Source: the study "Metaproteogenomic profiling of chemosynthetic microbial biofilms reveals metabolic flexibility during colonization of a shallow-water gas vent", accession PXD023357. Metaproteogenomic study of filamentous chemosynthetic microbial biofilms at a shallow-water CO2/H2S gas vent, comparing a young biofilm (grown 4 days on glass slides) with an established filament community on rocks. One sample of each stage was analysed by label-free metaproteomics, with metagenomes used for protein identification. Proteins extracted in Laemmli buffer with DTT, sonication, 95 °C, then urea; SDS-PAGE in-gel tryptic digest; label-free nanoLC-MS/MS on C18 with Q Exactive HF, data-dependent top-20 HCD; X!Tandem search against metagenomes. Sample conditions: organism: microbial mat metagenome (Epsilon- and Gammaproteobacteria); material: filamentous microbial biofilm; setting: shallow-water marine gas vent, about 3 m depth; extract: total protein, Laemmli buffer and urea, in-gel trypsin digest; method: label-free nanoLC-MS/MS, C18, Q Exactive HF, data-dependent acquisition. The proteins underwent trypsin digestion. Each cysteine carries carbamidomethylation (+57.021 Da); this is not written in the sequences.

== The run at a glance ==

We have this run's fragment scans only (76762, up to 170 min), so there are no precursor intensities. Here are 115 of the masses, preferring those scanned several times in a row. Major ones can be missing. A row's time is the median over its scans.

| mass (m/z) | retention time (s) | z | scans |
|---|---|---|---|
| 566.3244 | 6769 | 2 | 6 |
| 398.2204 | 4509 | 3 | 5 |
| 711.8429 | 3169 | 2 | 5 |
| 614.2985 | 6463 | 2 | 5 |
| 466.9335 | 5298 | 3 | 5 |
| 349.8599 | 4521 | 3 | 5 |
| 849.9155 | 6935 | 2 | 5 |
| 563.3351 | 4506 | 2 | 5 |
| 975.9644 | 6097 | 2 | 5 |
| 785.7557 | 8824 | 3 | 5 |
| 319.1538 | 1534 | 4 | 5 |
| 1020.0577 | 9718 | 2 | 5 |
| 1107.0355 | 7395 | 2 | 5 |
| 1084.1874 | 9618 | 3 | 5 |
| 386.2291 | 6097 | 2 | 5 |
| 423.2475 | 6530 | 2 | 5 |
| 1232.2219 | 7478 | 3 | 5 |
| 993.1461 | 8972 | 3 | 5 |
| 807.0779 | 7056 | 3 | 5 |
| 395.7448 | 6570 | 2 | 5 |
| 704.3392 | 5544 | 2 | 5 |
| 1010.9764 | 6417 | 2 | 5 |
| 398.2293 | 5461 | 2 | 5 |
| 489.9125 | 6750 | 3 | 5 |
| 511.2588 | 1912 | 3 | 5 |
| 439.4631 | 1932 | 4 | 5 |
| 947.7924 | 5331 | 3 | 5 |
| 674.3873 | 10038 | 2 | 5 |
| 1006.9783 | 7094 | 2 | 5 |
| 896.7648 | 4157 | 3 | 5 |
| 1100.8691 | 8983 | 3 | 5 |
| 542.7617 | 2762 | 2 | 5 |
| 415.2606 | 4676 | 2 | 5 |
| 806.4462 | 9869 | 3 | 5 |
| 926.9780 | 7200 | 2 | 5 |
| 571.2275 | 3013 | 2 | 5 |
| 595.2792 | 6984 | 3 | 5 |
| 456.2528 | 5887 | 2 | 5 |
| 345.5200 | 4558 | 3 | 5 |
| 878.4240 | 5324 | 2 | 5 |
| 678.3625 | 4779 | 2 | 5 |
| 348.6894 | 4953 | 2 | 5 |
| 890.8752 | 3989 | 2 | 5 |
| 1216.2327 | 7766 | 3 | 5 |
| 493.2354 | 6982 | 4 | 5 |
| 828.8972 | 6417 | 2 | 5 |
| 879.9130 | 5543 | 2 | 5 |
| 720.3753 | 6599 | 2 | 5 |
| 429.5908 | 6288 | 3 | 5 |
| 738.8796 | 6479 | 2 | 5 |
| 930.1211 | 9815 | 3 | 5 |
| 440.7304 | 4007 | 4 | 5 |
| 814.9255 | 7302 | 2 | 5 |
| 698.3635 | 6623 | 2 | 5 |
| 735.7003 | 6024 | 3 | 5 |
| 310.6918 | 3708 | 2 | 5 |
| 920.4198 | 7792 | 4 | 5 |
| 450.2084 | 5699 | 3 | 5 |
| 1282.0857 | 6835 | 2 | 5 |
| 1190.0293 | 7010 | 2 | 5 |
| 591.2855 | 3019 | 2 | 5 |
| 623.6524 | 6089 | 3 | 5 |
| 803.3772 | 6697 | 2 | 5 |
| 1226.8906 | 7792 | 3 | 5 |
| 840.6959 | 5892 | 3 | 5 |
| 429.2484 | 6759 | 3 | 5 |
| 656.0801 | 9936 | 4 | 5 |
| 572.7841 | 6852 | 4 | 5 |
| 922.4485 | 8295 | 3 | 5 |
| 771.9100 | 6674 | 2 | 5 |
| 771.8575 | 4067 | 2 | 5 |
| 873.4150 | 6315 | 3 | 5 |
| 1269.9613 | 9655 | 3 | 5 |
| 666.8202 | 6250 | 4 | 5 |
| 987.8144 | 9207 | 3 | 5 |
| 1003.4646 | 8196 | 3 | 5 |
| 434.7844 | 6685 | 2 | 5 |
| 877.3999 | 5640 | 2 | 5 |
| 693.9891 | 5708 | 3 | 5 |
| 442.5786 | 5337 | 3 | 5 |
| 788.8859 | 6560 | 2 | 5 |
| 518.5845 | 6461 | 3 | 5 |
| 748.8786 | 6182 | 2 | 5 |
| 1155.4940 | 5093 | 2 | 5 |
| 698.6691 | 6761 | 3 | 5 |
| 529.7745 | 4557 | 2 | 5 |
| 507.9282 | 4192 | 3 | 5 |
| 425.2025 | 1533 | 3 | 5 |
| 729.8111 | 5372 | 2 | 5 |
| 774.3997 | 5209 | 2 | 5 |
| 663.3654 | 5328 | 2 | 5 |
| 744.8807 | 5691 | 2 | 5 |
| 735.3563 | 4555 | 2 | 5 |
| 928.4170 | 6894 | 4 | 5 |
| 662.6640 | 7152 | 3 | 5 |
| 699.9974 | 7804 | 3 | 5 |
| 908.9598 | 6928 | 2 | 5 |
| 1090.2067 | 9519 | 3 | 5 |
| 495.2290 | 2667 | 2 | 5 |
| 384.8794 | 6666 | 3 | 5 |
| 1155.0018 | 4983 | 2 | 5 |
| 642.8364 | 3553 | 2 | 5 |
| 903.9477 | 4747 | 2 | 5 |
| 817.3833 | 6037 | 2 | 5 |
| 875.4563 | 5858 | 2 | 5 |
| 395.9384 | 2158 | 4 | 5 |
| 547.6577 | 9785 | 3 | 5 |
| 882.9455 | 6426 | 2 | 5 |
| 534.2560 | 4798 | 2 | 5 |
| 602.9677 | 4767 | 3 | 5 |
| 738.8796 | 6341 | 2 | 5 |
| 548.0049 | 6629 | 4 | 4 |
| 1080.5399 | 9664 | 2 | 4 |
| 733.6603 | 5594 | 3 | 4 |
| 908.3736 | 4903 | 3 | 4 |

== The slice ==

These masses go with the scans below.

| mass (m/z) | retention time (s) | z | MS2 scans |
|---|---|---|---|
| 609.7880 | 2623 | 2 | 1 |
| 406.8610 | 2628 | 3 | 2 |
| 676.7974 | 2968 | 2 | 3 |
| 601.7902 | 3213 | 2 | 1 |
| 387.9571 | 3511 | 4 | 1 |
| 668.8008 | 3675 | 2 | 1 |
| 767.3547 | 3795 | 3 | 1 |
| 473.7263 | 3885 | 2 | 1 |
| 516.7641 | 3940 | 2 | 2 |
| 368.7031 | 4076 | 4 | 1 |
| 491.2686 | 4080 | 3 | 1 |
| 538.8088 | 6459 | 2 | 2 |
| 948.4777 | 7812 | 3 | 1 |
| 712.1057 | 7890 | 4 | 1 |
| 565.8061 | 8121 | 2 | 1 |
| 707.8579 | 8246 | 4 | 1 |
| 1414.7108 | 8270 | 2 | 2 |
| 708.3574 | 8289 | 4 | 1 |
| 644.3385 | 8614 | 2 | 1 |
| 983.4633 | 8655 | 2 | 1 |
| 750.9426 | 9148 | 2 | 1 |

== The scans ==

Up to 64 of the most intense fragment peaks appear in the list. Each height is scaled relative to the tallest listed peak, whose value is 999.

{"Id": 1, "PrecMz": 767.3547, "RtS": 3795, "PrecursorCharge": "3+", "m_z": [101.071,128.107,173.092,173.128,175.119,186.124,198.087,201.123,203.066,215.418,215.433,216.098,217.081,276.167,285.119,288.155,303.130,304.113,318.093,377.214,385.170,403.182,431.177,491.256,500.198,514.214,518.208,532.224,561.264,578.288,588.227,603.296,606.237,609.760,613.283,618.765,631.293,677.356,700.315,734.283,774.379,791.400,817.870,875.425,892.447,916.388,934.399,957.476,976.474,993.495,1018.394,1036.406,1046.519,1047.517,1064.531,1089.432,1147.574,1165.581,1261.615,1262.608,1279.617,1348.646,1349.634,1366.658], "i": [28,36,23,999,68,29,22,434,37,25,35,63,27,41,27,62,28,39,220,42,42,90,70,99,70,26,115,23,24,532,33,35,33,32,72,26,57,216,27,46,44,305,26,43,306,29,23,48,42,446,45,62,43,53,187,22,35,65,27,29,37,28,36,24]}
Leading candidate: unidentified

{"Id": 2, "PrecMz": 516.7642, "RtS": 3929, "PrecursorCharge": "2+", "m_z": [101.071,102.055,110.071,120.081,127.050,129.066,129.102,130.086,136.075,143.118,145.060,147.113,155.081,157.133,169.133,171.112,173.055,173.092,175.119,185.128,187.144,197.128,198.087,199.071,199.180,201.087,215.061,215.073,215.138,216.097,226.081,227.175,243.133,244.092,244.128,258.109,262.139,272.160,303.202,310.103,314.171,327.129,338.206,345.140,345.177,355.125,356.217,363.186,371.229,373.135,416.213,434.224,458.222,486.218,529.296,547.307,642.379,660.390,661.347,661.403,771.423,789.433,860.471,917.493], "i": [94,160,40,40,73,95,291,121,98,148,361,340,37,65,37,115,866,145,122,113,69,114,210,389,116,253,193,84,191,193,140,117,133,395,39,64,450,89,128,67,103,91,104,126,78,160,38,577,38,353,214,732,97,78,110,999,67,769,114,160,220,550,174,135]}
Leading candidate: N(deam)GAEILATDK (high, 99%)
Annotated peaks: {"101.071": "int(GA-CO)", "102.055": "immonium E", "129.066": "int(GA)", "129.102": "y1-H2O", "130.086": "y1-NH3", "145.060": "a2", "147.113": "y1", "155.081": "int(AT-H2O)", "157.133": "int(LA-CO)", "173.055": "b2", "173.092": "int(AT)", "185.128": "int(LA)", "199.180": "int(IL-CO)", "201.087": "int(AE)", "215.138": "int(EI-CO)", "216.097": "a3", "226.081": "b3-H2O", "227.175": "int(IL)", "243.133": "int(EI)", "244.092": "b3", "244.128": "y2-H2O", "258.109": "int(GAE)", "262.139": "y2", "314.171": "int(AEI)", "338.206": "int(EIL-H2O)", "345.140": "a4", "345.177": "y3-H2O", "355.125": "b4-H2O", "356.217": "int(EIL)", "363.186": "y3", "373.135": "b4", "416.213": "y4-H2O", "434.224": "y4", "458.222": "a5", "486.218": "b5", "529.296": "y5-H2O", "547.307": "y5", "642.379": "y6-H2O", "660.390": "y6", "771.423": "y7-H2O", "789.433": "y7", "860.471": "y8", "917.493": "y9"}

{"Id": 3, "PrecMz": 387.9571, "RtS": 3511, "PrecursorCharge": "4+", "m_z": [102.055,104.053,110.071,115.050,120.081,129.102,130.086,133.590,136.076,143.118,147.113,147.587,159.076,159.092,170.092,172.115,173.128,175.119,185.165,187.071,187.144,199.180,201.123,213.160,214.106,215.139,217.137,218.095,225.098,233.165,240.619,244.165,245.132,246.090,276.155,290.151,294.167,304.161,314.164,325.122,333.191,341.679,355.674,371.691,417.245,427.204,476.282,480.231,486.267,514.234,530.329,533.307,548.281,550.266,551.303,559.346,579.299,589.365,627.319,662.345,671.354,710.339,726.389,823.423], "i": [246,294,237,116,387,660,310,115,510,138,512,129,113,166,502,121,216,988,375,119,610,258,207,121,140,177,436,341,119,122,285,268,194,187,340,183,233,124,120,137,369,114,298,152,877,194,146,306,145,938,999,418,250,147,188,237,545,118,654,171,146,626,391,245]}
Leading candidate: RHEGVMIVISHDR (high, 99%)
Annotated peaks: {"102.055": "immonium E", "104.053": "immonium M", "110.071": "immonium H", "147.587": "b2²⁺", "175.119": "y1", "214.106": "y3²⁺", "240.619": "b4²⁺", "276.155": "b2-H2O", "294.167": "b2", "314.164": "y5²⁺", "355.674": "b6²⁺", "427.204": "y3", "480.231": "b4", "514.234": "y4", "551.303": "a5", "579.299": "b5", "627.319": "y5", "710.339": "b6", "726.389": "y6", "823.423": "b7"}

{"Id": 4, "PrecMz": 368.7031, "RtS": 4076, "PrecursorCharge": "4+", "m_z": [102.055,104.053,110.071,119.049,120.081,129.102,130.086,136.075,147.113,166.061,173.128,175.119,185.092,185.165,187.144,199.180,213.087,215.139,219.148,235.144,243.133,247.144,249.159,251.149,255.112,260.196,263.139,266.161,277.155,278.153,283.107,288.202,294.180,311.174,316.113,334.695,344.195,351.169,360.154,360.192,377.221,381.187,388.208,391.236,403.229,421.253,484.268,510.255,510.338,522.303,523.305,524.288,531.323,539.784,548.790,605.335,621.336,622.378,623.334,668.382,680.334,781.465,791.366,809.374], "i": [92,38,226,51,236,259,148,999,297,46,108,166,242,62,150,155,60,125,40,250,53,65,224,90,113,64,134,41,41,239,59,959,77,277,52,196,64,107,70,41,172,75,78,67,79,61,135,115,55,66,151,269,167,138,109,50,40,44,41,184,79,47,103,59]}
Leading candidate: VYLEGEIHKDIR (high, 99%)
Annotated peaks: {"102.055": "immonium E", "110.071": "immonium H", "136.075": "immonium Y", "175.119": "y1", "215.139": "int(LE-CO)", "235.144": "a2", "243.133": "int(LE)", "249.159": "int(YL-CO)", "251.149": "int(IH)", "263.139": "b2", "266.161": "int(HK)", "277.155": "int(YL)", "288.202": "y2", "316.113": "int(EGE)", "334.695": "y5²⁺", "381.187": "int(HKD)", "391.236": "y6²⁺", "403.229": "y3", "484.268": "y8²⁺", "531.323": "y4", "539.784": "y9-H2O²⁺", "548.790": "y9²⁺", "605.335": "y10²⁺", "668.382": "y5", "781.465": "y6"}

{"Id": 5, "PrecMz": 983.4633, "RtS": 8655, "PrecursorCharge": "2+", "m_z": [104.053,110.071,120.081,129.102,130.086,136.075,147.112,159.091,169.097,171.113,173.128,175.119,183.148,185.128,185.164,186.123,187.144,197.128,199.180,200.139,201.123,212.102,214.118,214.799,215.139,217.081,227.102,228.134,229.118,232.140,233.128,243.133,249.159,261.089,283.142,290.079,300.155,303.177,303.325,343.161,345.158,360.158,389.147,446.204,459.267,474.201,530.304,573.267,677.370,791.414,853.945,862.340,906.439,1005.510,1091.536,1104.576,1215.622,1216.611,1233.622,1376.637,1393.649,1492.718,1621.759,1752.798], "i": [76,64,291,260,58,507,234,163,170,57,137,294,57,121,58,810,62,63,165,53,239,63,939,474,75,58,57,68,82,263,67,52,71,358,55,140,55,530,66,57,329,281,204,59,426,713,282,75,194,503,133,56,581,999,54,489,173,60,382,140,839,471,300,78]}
Leading candidate: NVMEVCEVVS(fo)NFAGVAGR (fairly high, 90%)
Annotated peaks: {"104.053": "immonium M", "120.081": "immonium F", "171.113": "int(VA)", "175.119": "y1", "186.123": "a2", "201.123": "int(EV-CO)", "214.118": "b2", "228.134": "int(AGV)", "229.118": "int(EV)", "232.140": "y2", "261.089": "int(ME)", "290.079": "int(CE)", "303.177": "y3", "345.158": "b3", "360.158": "int(VME)", "389.147": "int(EVC)", "446.204": "a4", "459.267": "y5", "474.201": "b4", "530.304": "y6", "573.267": "b5", "677.370": "y7", "791.414": "y8", "862.340": "b7", "906.439": "y9", "1005.510": "y10", "1104.576": "y11", "1233.622": "y12", "1393.649": "y13", "1492.718": "y14", "1621.759": "y15", "1752.798": "y16"}

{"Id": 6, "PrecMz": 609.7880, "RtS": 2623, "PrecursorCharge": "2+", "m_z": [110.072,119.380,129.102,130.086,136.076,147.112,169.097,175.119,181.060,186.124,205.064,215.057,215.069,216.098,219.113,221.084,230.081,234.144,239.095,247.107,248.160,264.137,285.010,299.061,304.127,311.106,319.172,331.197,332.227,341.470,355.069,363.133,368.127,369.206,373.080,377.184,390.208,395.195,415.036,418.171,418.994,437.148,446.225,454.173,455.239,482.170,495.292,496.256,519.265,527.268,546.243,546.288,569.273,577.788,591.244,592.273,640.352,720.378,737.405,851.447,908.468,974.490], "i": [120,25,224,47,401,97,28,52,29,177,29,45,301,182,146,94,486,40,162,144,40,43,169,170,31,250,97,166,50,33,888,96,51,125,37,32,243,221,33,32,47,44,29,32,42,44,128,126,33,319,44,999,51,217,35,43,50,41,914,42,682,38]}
Leading candidate: YM(ox)GNPLHAGSR (high, 99%)
Annotated peaks: {"110.072": "immonium H", "136.076": "immonium Y", "175.119": "y1", "216.098": "int(AGS)", "247.107": "b2-CH4SO", "264.137": "y5²⁺", "304.127": "b3-CH4SO", "311.106": "b2", "319.172": "y3", "368.127": "b3", "369.206": "y7²⁺", "390.208": "y4", "418.171": "b4-CH4SO", "446.225": "y9-NH3²⁺", "454.173": "a4", "482.170": "b4", "527.268": "y5", "577.788": "precursor-CH4SO²⁺", "640.352": "y6", "720.378": "y7-NH3", "737.405": "y7", "851.447": "y8", "908.468": "y9"}

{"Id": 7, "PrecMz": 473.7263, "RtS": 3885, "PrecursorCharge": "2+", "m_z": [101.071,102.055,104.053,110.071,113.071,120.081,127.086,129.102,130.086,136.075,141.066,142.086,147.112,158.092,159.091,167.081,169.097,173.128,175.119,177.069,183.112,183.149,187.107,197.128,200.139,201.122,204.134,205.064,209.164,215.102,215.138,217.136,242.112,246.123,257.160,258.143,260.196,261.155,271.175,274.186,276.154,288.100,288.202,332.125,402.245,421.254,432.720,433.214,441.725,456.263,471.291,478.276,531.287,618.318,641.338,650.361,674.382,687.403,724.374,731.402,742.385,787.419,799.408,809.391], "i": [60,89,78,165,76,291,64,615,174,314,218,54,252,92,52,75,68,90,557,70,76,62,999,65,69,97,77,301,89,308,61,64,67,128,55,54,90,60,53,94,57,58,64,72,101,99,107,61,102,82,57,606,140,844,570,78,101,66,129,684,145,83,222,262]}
Leading candidate: M(ox)GTYGFVR (high, 99%)
Annotated peaks: {"104.053": "immonium M", "120.081": "immonium F", "136.075": "immonium Y", "141.066": "b2-CH4SO", "158.092": "y1-NH3", "175.119": "y1", "177.069": "a2", "205.064": "b2", "242.112": "b3-CH4SO", "257.160": "y2-NH3", "274.186": "y2", "288.100": "b3-H2O", "421.254": "y3", "441.725": "precursor-CH4SO²⁺", "478.276": "y4", "641.338": "y5", "724.374": "y6-H2O", "742.385": "y6", "799.408": "y7"}

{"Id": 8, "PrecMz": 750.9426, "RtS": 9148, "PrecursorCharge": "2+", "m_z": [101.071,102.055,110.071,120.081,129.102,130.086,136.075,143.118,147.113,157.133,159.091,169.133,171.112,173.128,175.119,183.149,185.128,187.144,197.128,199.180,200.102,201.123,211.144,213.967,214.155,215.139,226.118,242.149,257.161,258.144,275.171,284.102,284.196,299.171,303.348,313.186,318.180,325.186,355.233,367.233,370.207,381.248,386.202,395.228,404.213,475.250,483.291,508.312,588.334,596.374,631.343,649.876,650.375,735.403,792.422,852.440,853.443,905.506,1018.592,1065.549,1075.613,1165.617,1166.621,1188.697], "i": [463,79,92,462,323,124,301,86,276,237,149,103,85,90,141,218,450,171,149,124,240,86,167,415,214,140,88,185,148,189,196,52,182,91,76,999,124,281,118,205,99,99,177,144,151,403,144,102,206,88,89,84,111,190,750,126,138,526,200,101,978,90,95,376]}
Leading candidate: LAQIGILGFLAEQK (high, 99%)
Annotated peaks: {"101.071": "immonium Q", "102.055": "immonium E", "120.081": "immonium F", "129.102": "y1-H2O", "130.086": "y1-NH3", "143.118": "int(IG-CO)", "147.113": "y1", "157.133": "a2", "171.112": "int(IG)", "185.128": "b2", "200.102": "int(AQ)", "214.155": "int(QI-CO)", "242.149": "int(QI)", "257.161": "y2-H2O", "258.144": "y2-NH3", "275.171": "y2", "284.196": "int(IGI)", "299.171": "int(QIG)", "313.186": "b3", "318.180": "int(LGF)", "370.207": "int(AQIG)", "386.202": "y3-H2O", "404.213": "y3", "475.250": "y4", "483.291": "b5", "588.334": "y5", "596.374": "b6", "649.876": "y12-H2O²⁺", "650.375": "y12-H2O²⁺ M+1", "735.403": "y6", "792.422": "y7", "905.506": "y8", "1018.592": "y9", "1075.613": "y10", "1188.697": "y11"}

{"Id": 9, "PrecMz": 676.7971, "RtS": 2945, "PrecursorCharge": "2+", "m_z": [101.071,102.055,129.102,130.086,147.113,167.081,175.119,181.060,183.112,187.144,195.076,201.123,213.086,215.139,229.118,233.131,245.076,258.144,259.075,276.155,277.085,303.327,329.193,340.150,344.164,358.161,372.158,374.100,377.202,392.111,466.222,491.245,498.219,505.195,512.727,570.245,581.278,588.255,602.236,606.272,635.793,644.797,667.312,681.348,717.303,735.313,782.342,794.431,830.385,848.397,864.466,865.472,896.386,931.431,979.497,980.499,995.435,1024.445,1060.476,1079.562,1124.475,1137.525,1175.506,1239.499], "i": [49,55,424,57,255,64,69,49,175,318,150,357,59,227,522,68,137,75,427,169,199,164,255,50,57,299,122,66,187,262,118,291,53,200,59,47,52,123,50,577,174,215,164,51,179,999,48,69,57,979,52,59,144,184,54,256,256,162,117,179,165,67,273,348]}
Leading candidate: LDEM(ox)LEDNTEK (high, 99%)
Annotated peaks: {"102.055": "immonium E", "129.102": "y1-H2O", "130.086": "y1-NH3", "147.113": "y1", "201.123": "a2", "229.118": "b2", "245.076": "int(DE)", "258.144": "y2-H2O", "259.075": "int(EM(ox)-H2O)", "276.155": "y2", "277.085": "int(EM(ox))", "340.150": "b3-H2O", "358.161": "b3", "374.100": "int(DEM(ox)-H2O)", "377.202": "y3", "392.111": "int(DEM(ox))", "466.222": "y8-CH4SO²⁺", "491.245": "y4", "498.219": "y8²⁺", "505.195": "b4", "588.255": "y5-H2O", "606.272": "y5", "644.797": "precursor-CH4SO²⁺", "717.303": "y6-H2O", "735.313": "y6", "830.385": "y7-H2O", "848.397": "y7", "931.431": "y8-CH4SO", "995.435": "y8", "1060.476": "y9-CH4SO", "1124.475": "y9", "1175.506": "y10-CH4SO", "1239.499": "y10"}
Further peaks fit a co-eluting peptide: KGSVDALVHDGPR (2+), giving y1 175.119, y3 329.193, y5 581.278, y8 864.466, y9 979.497

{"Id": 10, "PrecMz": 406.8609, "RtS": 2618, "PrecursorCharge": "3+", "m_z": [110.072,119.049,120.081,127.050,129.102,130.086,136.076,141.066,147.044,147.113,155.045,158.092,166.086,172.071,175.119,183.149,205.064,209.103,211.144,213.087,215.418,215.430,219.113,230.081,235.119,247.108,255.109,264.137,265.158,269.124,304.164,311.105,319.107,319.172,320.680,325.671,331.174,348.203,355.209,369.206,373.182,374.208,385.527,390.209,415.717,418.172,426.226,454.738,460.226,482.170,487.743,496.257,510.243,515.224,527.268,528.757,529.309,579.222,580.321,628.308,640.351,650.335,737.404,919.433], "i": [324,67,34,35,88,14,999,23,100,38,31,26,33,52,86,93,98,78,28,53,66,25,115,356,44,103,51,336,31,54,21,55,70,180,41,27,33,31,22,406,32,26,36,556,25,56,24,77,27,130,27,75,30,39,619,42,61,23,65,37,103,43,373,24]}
The same neutral mass as scan 6, in a different charge state and at about the same time. The peaks in common include scan 6's y1, y3, y4, y5, y5²⁺, y6, y7 and y7²⁺.
Leading candidate: YM(ox)GNPLHAGSR (high, 99%)
Annotated peaks: {"110.072": "immonium H", "136.076": "immonium Y", "158.092": "y1-NH3", "172.071": "int(GN)", "175.119": "y1", "183.149": "int(PL-CO)", "205.064": "int(M(ox)G)", "209.103": "int(HA)", "211.144": "int(PL)", "247.108": "b2-CH4SO", "264.137": "y5²⁺", "269.124": "int(GNP)", "311.105": "b2", "319.107": "int(M(ox)GN)", "319.172": "y3", "320.680": "y6²⁺", "348.203": "int(PLH)", "369.206": "y7²⁺", "373.182": "y4-NH3", "385.527": "precursor-CH4SO³⁺", "390.209": "y4", "418.172": "b4-CH4SO", "426.226": "y8²⁺", "454.738": "y9²⁺", "482.170": "b4", "510.243": "y5-NH3", "515.224": "b5-CH4SO", "527.268": "y5", "579.222": "b5", "628.308": "b6-CH4SO", "640.351": "y6", "737.404": "y7"}

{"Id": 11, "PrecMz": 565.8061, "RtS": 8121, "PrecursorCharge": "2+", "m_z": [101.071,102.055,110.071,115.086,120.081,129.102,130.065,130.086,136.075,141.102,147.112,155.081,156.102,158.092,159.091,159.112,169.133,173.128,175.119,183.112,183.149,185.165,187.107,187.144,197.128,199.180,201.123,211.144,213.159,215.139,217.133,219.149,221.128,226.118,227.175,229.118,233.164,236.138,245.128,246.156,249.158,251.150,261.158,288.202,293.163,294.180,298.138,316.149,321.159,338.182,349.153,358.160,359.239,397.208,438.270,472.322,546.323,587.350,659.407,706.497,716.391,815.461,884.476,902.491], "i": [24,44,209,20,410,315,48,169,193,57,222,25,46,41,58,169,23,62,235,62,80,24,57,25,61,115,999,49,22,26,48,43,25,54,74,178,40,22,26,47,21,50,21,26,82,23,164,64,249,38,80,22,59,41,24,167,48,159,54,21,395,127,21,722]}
Leading candidate: DISVEDLLAR (high, 99%)
Annotated peaks: {"102.055": "immonium E", "158.092": "y1-NH3", "159.112": "int(SV-CO)", "175.119": "y1", "187.107": "int(SV)", "199.180": "int(LL-CO)", "201.123": "a2", "227.175": "int(LL)", "229.118": "b2", "246.156": "y2", "294.180": "y5²⁺", "298.138": "b3-H2O", "316.149": "b3", "358.160": "int(EDL)", "359.239": "y3", "397.208": "b4-H2O", "472.322": "y4", "587.350": "y5", "716.391": "y6", "815.461": "y7", "884.476": "y8-H2O", "902.491": "y8"}

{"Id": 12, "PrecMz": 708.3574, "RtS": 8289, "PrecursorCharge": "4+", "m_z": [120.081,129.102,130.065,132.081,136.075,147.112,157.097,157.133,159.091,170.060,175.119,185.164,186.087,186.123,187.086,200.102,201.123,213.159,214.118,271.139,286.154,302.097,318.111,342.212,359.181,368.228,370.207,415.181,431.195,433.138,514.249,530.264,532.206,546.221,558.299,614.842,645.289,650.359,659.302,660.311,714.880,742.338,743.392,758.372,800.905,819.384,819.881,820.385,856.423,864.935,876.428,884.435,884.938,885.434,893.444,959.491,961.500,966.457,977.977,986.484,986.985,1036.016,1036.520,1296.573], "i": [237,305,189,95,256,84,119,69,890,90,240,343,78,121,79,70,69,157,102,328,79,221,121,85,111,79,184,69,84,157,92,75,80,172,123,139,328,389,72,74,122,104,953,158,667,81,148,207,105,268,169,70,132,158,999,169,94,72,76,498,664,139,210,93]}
Leading candidate: VLDDAMIVWGQN(deam)GEALRPEQGYPIR via the M+2 peak (fairly high, 90%)
Annotated peaks: {"136.075": "immonium Y", "159.091": "immonium W", "175.119": "y1", "185.164": "a2", "186.087": "int(GQ)", "213.159": "b2", "286.154": "int(VW)", "302.097": "int(DDA)", "318.111": "int(DAM)", "368.228": "y3-NH3", "415.181": "int(LDDA)", "431.195": "int(DAMI)", "433.138": "int(DDAM)", "514.249": "b5", "558.299": "y9²⁺", "614.842": "y10²⁺", "645.289": "b6", "650.359": "y11²⁺", "714.880": "y12²⁺", "743.392": "y13²⁺", "758.372": "b7", "800.905": "y14²⁺", "856.423": "y15-NH3²⁺", "864.935": "y15²⁺", "884.435": "y16-H2O²⁺", "884.938": "y16-NH3²⁺", "885.434": "y16-NH3²⁺ M+1", "893.444": "y16²⁺", "959.491": "y8", "977.977": "y17-NH3²⁺", "986.484": "y17²⁺", "986.985": "y17²⁺ M+1", "1036.016": "y18²⁺", "1036.520": "y18²⁺ M+1"}

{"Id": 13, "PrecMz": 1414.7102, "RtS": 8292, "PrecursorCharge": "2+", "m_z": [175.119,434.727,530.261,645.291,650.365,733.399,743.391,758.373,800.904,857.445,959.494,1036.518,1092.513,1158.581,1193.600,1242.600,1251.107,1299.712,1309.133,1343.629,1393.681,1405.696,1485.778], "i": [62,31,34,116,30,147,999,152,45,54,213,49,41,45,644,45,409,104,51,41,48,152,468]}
Leading candidate: VLDDAMIVWGQN(deam)GEALRPEQGYPIR (fairly high, 90%)
Annotated peaks: {"175.119": "y1", "645.291": "b6", "733.399": "y6", "743.391": "y13²⁺", "758.373": "b7", "800.904": "y14²⁺", "857.445": "b8", "959.494": "y8", "1193.600": "y21²⁺", "1242.600": "y22-NH3²⁺", "1251.107": "y22²⁺", "1299.712": "y11", "1343.629": "b12", "1405.696": "precursor-H2O²⁺", "1485.778": "y13"}

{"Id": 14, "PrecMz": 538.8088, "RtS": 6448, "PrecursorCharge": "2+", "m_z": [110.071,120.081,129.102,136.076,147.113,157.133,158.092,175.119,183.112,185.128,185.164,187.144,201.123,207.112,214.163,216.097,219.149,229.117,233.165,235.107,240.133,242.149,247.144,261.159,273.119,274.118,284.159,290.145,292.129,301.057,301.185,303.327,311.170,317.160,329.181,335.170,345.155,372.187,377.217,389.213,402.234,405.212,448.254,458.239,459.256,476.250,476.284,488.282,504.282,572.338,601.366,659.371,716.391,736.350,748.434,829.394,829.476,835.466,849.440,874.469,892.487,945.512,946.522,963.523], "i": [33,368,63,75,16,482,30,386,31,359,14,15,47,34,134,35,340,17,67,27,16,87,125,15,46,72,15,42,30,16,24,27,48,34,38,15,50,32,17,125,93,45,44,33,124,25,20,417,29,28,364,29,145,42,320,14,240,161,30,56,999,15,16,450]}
Leading candidate: LAGSFIVVDR (high, 99%)
Annotated peaks: {"120.081": "immonium F", "157.133": "a2", "158.092": "y1-NH3", "175.119": "y1", "185.128": "b2", "207.112": "int(SF-CO)", "216.097": "int(AGS)", "233.165": "int(FI-CO)", "235.107": "int(SF)", "242.149": "b3", "261.159": "int(FI)", "273.119": "y2-NH3", "274.118": "int(GSF-H2O)", "290.145": "y2", "292.129": "int(GSF)", "301.185": "y5²⁺", "311.170": "b4-H2O", "329.181": "b4", "372.187": "y3-NH3", "389.213": "y3", "405.212": "int(GSFI)", "448.254": "a5", "458.239": "b5-H2O", "476.250": "b5", "488.282": "y4", "601.366": "y5", "748.434": "y6", "835.466": "y7", "874.469": "y8-H2O", "892.487": "y8", "945.512": "y9-H2O", "946.522": "y9-H2O M+1", "963.523": "y9"}
Further peaks fit a co-eluting peptide: FVLGSIGPGTK (2+), giving y1 147.113, b2 247.144, y4 402.234, y5 459.256, b5 504.282, y6 572.338, y7 659.371, y8 716.391, y9 829.476

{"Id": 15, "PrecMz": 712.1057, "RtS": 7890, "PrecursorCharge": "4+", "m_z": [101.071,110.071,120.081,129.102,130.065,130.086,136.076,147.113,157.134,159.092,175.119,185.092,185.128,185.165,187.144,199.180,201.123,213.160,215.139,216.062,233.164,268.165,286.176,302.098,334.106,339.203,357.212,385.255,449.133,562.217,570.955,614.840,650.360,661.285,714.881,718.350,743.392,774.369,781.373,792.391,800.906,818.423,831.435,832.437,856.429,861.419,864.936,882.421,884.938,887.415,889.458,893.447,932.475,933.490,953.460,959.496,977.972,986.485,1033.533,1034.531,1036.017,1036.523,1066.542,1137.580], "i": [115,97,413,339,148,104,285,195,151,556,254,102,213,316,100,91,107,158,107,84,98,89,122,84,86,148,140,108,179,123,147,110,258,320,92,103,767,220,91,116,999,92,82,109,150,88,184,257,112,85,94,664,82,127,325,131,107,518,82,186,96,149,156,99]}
Leading candidate: VLDDAM(ox)IVWGQN(deam)GEALRPEQGYPIR via the M+1 peak (fairly high, 90%)
Annotated peaks: {"101.071": "immonium Q", "136.076": "immonium Y", "157.134": "int(AL-CO)", "159.092": "immonium W", "175.119": "y1", "185.128": "int(AL)", "185.165": "a2", "213.160": "b2", "302.098": "int(DDA)", "334.106": "int(DAM(ox))", "385.255": "y3", "449.133": "int(DDAM(ox))", "614.840": "y10²⁺", "650.360": "y11²⁺", "661.285": "b6", "714.881": "y12²⁺", "743.392": "y13²⁺", "774.369": "b7", "792.391": "y14-NH3²⁺", "800.906": "y14²⁺", "856.429": "y15-NH3²⁺", "864.936": "y15²⁺", "884.938": "y16-NH3²⁺", "893.447": "y16²⁺", "959.496": "y8", "977.972": "y17-NH3²⁺", "986.485": "y17²⁺", "1036.017": "y18²⁺", "1036.523": "y18²⁺ M+1"}

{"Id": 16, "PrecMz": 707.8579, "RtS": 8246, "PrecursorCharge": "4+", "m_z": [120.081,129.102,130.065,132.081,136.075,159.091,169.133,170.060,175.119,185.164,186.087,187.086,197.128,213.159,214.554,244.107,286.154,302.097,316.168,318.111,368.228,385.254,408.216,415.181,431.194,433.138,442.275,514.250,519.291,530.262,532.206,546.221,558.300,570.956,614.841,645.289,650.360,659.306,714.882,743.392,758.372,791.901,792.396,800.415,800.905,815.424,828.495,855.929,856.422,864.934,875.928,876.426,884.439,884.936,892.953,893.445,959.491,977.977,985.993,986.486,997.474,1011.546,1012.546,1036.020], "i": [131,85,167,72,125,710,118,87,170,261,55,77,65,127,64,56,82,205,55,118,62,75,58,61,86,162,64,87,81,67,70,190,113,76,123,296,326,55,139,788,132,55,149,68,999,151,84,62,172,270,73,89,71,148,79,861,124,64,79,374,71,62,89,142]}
The same neutral mass as scan 13, at another charge. Recurring here: that scan's b6, b7, y1, y8, y13²⁺ and y14²⁺.
Leading candidate: VLDDAMIVWGQN(deam)GEALRPEQGYPIR (high, 98%)
Annotated peaks: {"136.075": "immonium Y", "159.091": "immonium W", "175.119": "y1", "185.164": "a2", "186.087": "int(GQ)", "213.159": "b2", "244.107": "int(WG)", "286.154": "int(VW)", "302.097": "int(DDA)", "316.168": "int(AMI)", "318.111": "int(DAM)", "368.228": "y3-NH3", "385.254": "y3", "415.181": "int(LDDA)", "431.194": "int(DAMI)", "433.138": "int(DDAM)", "514.250": "b5", "558.300": "y9²⁺", "614.841": "y10²⁺", "645.289": "b6", "650.360": "y11²⁺", "714.882": "y12²⁺", "743.392": "y13²⁺", "758.372": "b7", "791.901": "y14-H2O²⁺", "792.396": "y14-NH3²⁺", "800.905": "y14²⁺", "855.929": "y15-H2O²⁺", "856.422": "y15-NH3²⁺", "864.934": "y15²⁺", "884.439": "y16-H2O²⁺", "884.936": "y16-NH3²⁺", "893.445": "y16²⁺", "959.491": "y8", "977.977": "y17-NH3²⁺", "986.486": "y17²⁺", "1036.020": "y18²⁺"}

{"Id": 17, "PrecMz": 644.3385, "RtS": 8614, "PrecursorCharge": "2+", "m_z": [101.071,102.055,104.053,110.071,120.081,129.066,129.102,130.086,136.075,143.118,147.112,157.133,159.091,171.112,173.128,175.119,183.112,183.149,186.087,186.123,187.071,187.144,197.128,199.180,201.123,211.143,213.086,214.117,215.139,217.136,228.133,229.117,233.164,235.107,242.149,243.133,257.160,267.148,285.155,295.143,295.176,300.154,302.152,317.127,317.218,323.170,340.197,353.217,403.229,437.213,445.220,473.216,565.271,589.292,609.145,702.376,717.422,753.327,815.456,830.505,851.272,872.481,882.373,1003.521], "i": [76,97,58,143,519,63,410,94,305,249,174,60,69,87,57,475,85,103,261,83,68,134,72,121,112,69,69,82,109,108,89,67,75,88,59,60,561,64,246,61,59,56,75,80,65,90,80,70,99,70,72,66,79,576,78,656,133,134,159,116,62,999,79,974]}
Leading candidate: AGGVMGILGELDR (high, 99%)
Annotated peaks: {"101.071": "a2", "102.055": "immonium E", "104.053": "immonium M", "129.066": "b2", "143.118": "int(GI-CO)", "171.112": "int(GI)", "175.119": "y1", "186.087": "b3", "187.071": "int(GE)", "201.123": "int(LD-CO)", "214.117": "int(GGV)", "215.139": "int(EL-CO)", "229.117": "int(LD)", "243.133": "int(EL)", "257.160": "a4", "285.155": "b4", "300.154": "int(LGE)", "302.152": "int(MGI)", "403.229": "y3", "445.220": "a6", "473.216": "b6", "589.292": "y5", "702.376": "y6", "815.456": "y7", "872.481": "y8", "1003.521": "y9"}

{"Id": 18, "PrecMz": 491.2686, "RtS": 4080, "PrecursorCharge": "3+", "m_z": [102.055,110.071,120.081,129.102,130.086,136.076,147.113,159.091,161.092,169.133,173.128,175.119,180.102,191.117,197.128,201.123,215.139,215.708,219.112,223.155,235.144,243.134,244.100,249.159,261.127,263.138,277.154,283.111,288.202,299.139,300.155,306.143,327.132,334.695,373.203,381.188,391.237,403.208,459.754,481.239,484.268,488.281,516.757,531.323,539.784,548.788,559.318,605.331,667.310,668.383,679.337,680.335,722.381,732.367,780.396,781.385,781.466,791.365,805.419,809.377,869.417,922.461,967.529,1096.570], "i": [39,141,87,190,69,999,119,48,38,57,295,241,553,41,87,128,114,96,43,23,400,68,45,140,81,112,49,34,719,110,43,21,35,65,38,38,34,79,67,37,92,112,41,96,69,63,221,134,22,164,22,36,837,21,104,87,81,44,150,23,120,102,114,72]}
The same neutral mass as scan 4, at another charge and at about the same time. Recurring here: that scan's y4, y5, y5²⁺, y6, y6²⁺, y8²⁺, y9²⁺ and y10²⁺.
Leading candidate: VYLEGEIHKDIR (high, 99%)
Annotated peaks: {"102.055": "immonium E", "110.071": "immonium H", "136.076": "immonium Y", "175.119": "y1", "215.139": "int(LE-CO)", "235.144": "a2", "243.134": "int(LE)", "249.159": "int(YL-CO)", "263.138": "b2", "277.154": "int(YL)", "288.202": "y2", "300.155": "int(LEG)", "334.695": "y5²⁺", "381.188": "int(HKD)", "391.237": "y6²⁺", "484.268": "y8²⁺", "531.323": "y4", "539.784": "y9-H2O²⁺", "548.788": "y9²⁺", "605.331": "y10²⁺", "668.383": "y5", "781.466": "y6", "967.529": "y8", "1096.570": "y9"}
Further peaks fit a co-eluting peptide: IM(ox)YAALER (2+), giving b2 261.127, y4 488.281, y5 559.318, y6 722.381, y7 869.417

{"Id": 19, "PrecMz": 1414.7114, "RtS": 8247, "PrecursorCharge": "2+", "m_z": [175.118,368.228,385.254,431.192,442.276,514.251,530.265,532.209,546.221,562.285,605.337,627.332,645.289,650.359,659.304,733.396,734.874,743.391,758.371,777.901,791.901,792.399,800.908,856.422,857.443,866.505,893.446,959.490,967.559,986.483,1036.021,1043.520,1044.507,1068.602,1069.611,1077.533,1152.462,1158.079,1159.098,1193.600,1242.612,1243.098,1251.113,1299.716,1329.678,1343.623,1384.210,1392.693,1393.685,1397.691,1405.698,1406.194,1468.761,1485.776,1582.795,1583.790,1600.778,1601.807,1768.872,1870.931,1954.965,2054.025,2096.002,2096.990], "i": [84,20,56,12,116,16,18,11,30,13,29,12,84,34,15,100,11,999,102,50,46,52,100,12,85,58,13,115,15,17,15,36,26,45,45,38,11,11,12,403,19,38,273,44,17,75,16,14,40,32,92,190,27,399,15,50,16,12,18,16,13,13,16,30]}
Same precursor as scan 13. Shared peaks include that scan's y6, y8, y11, y13, y13²⁺, y14²⁺, y21²⁺ and y22²⁺.
Leading candidate: VLDDAMIVWGQN(deam)GEALRPEQGYPIR (high, 99%)
Annotated peaks: {"175.118": "y1", "368.228": "y3-NH3", "385.254": "y3", "431.192": "int(DAMI)", "514.251": "b5", "605.337": "y5", "645.289": "b6", "733.396": "y6", "734.874": "y13-NH3²⁺", "743.391": "y13²⁺", "758.371": "b7", "791.901": "y14-H2O²⁺", "792.399": "y14-NH3²⁺", "800.908": "y14²⁺", "856.422": "y15-NH3²⁺", "857.443": "b8", "893.446": "y16²⁺", "959.490": "y8", "986.483": "y17²⁺", "1036.021": "y18²⁺", "1043.520": "b9", "1158.079": "y20²⁺", "1193.600": "y21²⁺", "1251.113": "y22²⁺", "1299.716": "y11", "1343.623": "b12", "1405.698": "precursor-H2O²⁺", "1406.194": "precursor-NH3²⁺", "1468.761": "y13-NH3", "1485.776": "y13", "1582.795": "y14-H2O", "1583.790": "y14-NH3", "2096.002": "b19", "2096.990": "b19 M+1"}

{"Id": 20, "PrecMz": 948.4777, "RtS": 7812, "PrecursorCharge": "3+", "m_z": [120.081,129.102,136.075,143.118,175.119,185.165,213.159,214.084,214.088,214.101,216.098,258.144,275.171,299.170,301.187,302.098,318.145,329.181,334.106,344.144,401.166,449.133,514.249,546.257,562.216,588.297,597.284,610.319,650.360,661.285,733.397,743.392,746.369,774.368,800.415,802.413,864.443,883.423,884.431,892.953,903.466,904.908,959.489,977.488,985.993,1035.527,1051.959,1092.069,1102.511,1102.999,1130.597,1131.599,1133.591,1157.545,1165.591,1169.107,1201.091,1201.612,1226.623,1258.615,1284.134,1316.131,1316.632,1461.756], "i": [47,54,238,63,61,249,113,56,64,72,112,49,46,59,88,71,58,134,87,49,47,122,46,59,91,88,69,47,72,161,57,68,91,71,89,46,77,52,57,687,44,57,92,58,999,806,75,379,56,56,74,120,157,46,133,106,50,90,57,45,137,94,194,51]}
Against scan 19, this peptide measures about 15.00 Da heavier. Recurring here: scan 19's b5, y1, y6, y8 and y13²⁺. Moved by the same mass, divided by the ion's charge: scan 19's y20²⁺ to 1165.591, y22²⁺ to 1258.615.
Leading candidate: VLDDAM(ox)IVWGQNGEALRPEQGYPIR (high, 99%)
Annotated peaks: {"136.075": "immonium Y", "175.119": "y1", "185.165": "a2", "213.159": "b2", "302.098": "int(DDA)", "318.145": "int(GYP)", "334.106": "int(DAM(ox))", "344.144": "int(LDD)", "449.133": "int(DDAM(ox))", "514.249": "b5", "597.284": "b6-CH4SO", "650.360": "y11²⁺", "661.285": "b6", "733.397": "y6", "743.392": "y13²⁺", "746.369": "a7", "774.368": "b7", "800.415": "y14²⁺", "864.443": "y15²⁺", "892.953": "y16²⁺", "959.489": "y8", "977.488": "y17-NH3²⁺", "985.993": "y17²⁺", "1035.527": "y18²⁺", "1092.069": "y19²⁺", "1133.591": "y20-CH4SO²⁺", "1165.591": "y20²⁺", "1226.623": "y22-CH4SO²⁺", "1258.615": "y22²⁺", "1284.134": "y23-CH4SO²⁺", "1316.131": "y23²⁺", "1316.632": "y23²⁺ M+1"}

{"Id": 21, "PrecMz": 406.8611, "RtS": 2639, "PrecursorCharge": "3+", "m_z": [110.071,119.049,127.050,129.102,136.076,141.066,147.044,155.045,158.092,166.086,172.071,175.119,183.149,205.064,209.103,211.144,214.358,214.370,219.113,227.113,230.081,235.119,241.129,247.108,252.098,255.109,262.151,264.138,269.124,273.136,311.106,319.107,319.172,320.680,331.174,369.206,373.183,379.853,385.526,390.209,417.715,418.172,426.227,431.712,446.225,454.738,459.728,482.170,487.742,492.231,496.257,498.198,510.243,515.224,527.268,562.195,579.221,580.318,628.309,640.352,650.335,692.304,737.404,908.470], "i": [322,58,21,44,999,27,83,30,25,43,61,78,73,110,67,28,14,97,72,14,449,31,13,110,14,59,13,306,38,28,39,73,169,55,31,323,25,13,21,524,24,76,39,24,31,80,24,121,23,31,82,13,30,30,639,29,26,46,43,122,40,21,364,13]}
The same neutral mass as scan 6, in a different charge state and at about the same time. Shared peaks include that scan's y3, y4, y5, y5²⁺, y6, y7, y7²⁺ and y9.
Leading candidate: YM(ox)GNPLHAGSR (high, 99%)
Annotated peaks: {"110.071": "immonium H", "136.076": "immonium Y", "158.092": "y1-NH3", "172.071": "int(GN)", "175.119": "y1", "183.149": "int(PL-CO)", "205.064": "int(M(ox)G)", "209.103": "int(HA)", "211.144": "int(PL)", "247.108": "b2-CH4SO", "262.151": "y2", "264.138": "y5²⁺", "269.124": "int(GNP)", "311.106": "b2", "319.107": "int(M(ox)GN)", "319.172": "y3", "320.680": "y6²⁺", "369.206": "y7²⁺", "373.183": "y4-NH3", "385.526": "precursor-CH4SO³⁺", "390.209": "y4", "417.715": "y8-NH3²⁺", "418.172": "b4-CH4SO", "426.227": "y8²⁺", "446.225": "y9-NH3²⁺", "454.738": "y9²⁺", "482.170": "b4", "510.243": "y5-NH3", "515.224": "b5-CH4SO", "527.268": "y5", "562.195": "b5-NH3", "579.221": "b5", "628.309": "b6-CH4SO", "640.352": "y6", "692.304": "b6", "737.404": "y7", "908.470": "y9"}

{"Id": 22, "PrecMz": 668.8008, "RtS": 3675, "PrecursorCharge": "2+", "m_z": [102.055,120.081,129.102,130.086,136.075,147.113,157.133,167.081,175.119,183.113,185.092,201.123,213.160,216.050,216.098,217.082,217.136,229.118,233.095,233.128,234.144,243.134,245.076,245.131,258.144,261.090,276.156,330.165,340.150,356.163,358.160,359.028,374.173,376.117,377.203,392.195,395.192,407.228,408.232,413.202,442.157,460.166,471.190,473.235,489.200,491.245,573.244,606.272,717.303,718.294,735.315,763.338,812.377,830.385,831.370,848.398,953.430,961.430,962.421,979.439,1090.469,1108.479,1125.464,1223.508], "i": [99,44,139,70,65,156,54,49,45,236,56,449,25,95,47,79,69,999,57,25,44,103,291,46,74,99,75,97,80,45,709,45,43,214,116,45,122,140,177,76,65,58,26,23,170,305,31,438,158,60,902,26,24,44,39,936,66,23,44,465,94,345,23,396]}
Compared with scan 9, the neutral mass is about 15.99 Da lighter. Recurring here: that scan's b3, y1, y2, y3, y4, y5, y6 and y7. Shifted by that mass: that scan's b4 to 489.200, y8 to 979.439, y9 to 1108.479, y10 to 1223.508.
Leading candidate: LDEMLEDNTEK (high, 99%)
Annotated peaks: {"102.055": "immonium E", "129.102": "y1-H2O", "130.086": "y1-NH3", "147.113": "y1", "201.123": "a2", "216.098": "int(NT)", "217.082": "int(DE-CO)", "217.136": "int(ML-CO)", "229.118": "b2", "233.095": "int(EM-CO)", "243.134": "int(LE)", "245.076": "int(DE)", "245.131": "int(ML)", "258.144": "y2-H2O", "261.090": "int(EM)", "276.156": "y2", "330.165": "a3", "340.150": "b3-H2O", "356.163": "int(EML-H2O)", "358.160": "b3", "374.173": "int(EML)", "376.117": "int(DEM)", "377.203": "y3", "460.166": "int(EDNT)", "471.190": "b4-H2O", "473.235": "y4-H2O", "489.200": "b4", "491.245": "y4", "606.272": "y5", "717.303": "y6-H2O", "718.294": "y6-NH3", "735.315": "y6", "830.385": "y7-H2O", "831.370": "y7-NH3", "848.398": "y7", "961.430": "y8-H2O", "962.421": "y8-NH3", "979.439": "y8", "1090.469": "y9-H2O", "1108.479": "y9", "1223.508": "y10"}

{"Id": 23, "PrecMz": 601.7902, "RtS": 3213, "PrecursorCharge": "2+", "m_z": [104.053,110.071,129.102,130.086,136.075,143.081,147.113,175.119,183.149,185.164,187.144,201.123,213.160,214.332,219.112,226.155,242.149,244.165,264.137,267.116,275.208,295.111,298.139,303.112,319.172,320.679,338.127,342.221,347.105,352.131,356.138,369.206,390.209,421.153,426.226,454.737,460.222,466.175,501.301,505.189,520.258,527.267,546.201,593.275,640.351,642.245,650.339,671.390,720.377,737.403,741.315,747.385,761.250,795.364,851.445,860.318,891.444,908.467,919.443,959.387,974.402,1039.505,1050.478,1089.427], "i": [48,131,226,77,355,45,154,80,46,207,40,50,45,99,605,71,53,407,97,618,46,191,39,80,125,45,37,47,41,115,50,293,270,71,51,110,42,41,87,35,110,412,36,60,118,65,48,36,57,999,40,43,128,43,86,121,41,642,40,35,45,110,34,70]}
Compared with scan 10, the neutral mass is about 16.00 Da lighter. The peaks in common include that scan's y5, y5²⁺, y6, y6²⁺, y7, y7²⁺, y8²⁺ and y9²⁺. Moved by the same mass: that scan's b2 to 295.111, b4 to 466.175.
Leading candidate: YMGNPLHAGSR (high, 99%)
Annotated peaks: {"104.053": "immonium M", "110.071": "immonium H", "136.075": "immonium Y", "175.119": "y1", "264.137": "y5²⁺", "267.116": "a2", "295.111": "b2", "303.112": "int(MGN)", "319.172": "y3", "320.679": "y6²⁺", "352.131": "b3", "369.206": "y7²⁺", "390.209": "y4", "426.226": "y8²⁺", "454.737": "y9²⁺", "466.175": "b4", "520.258": "y10²⁺", "527.267": "y5", "546.201": "b5-NH3", "593.275": "precursor-NH3²⁺", "640.351": "y6", "720.377": "y7-NH3", "737.403": "y7", "795.364": "b7-H2O", "851.445": "y8", "891.444": "y9-NH3", "908.467": "y9", "1039.505": "y10"}

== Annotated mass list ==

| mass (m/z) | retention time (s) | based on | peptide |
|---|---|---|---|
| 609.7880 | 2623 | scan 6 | YM(ox)GNPLHAGSR |
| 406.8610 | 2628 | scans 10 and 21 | YM(ox)GNPLHAGSR |
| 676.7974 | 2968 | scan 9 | LDEM(ox)LEDNTEK |
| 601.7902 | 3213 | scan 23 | YMGNPLHAGSR |
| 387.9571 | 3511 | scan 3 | RHEGVMIVISHDR |
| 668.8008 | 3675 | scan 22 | LDEMLEDNTEK |
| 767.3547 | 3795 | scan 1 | unknown |
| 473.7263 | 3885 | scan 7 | M(ox)GTYGFVR |
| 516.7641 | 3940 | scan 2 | N(deam)GAEILATDK |
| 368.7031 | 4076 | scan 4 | VYLEGEIHKDIR |
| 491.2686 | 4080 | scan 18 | VYLEGEIHKDIR |
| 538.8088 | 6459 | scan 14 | LAGSFIVVDR |
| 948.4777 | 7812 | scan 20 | VLDDAM(ox)IVWGQNGEALRPEQGYPIR |
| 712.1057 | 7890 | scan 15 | VLDDAM(ox)IVWGQN(deam)GEALRPEQGYPIR via the M+1 peak |
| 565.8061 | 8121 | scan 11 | DISVEDLLAR |
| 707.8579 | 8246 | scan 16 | VLDDAMIVWGQN(deam)GEALRPEQGYPIR |
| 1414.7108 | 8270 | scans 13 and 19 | VLDDAMIVWGQN(deam)GEALRPEQGYPIR |
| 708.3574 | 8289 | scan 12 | VLDDAMIVWGQN(deam)GEALRPEQGYPIR via the M+2 peak |
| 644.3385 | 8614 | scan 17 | AGGVMGILGELDR |
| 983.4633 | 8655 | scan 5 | NVMEVCEVVS(fo)NFAGVAGR |
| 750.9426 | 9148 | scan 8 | LAQIGILGFLAEQK |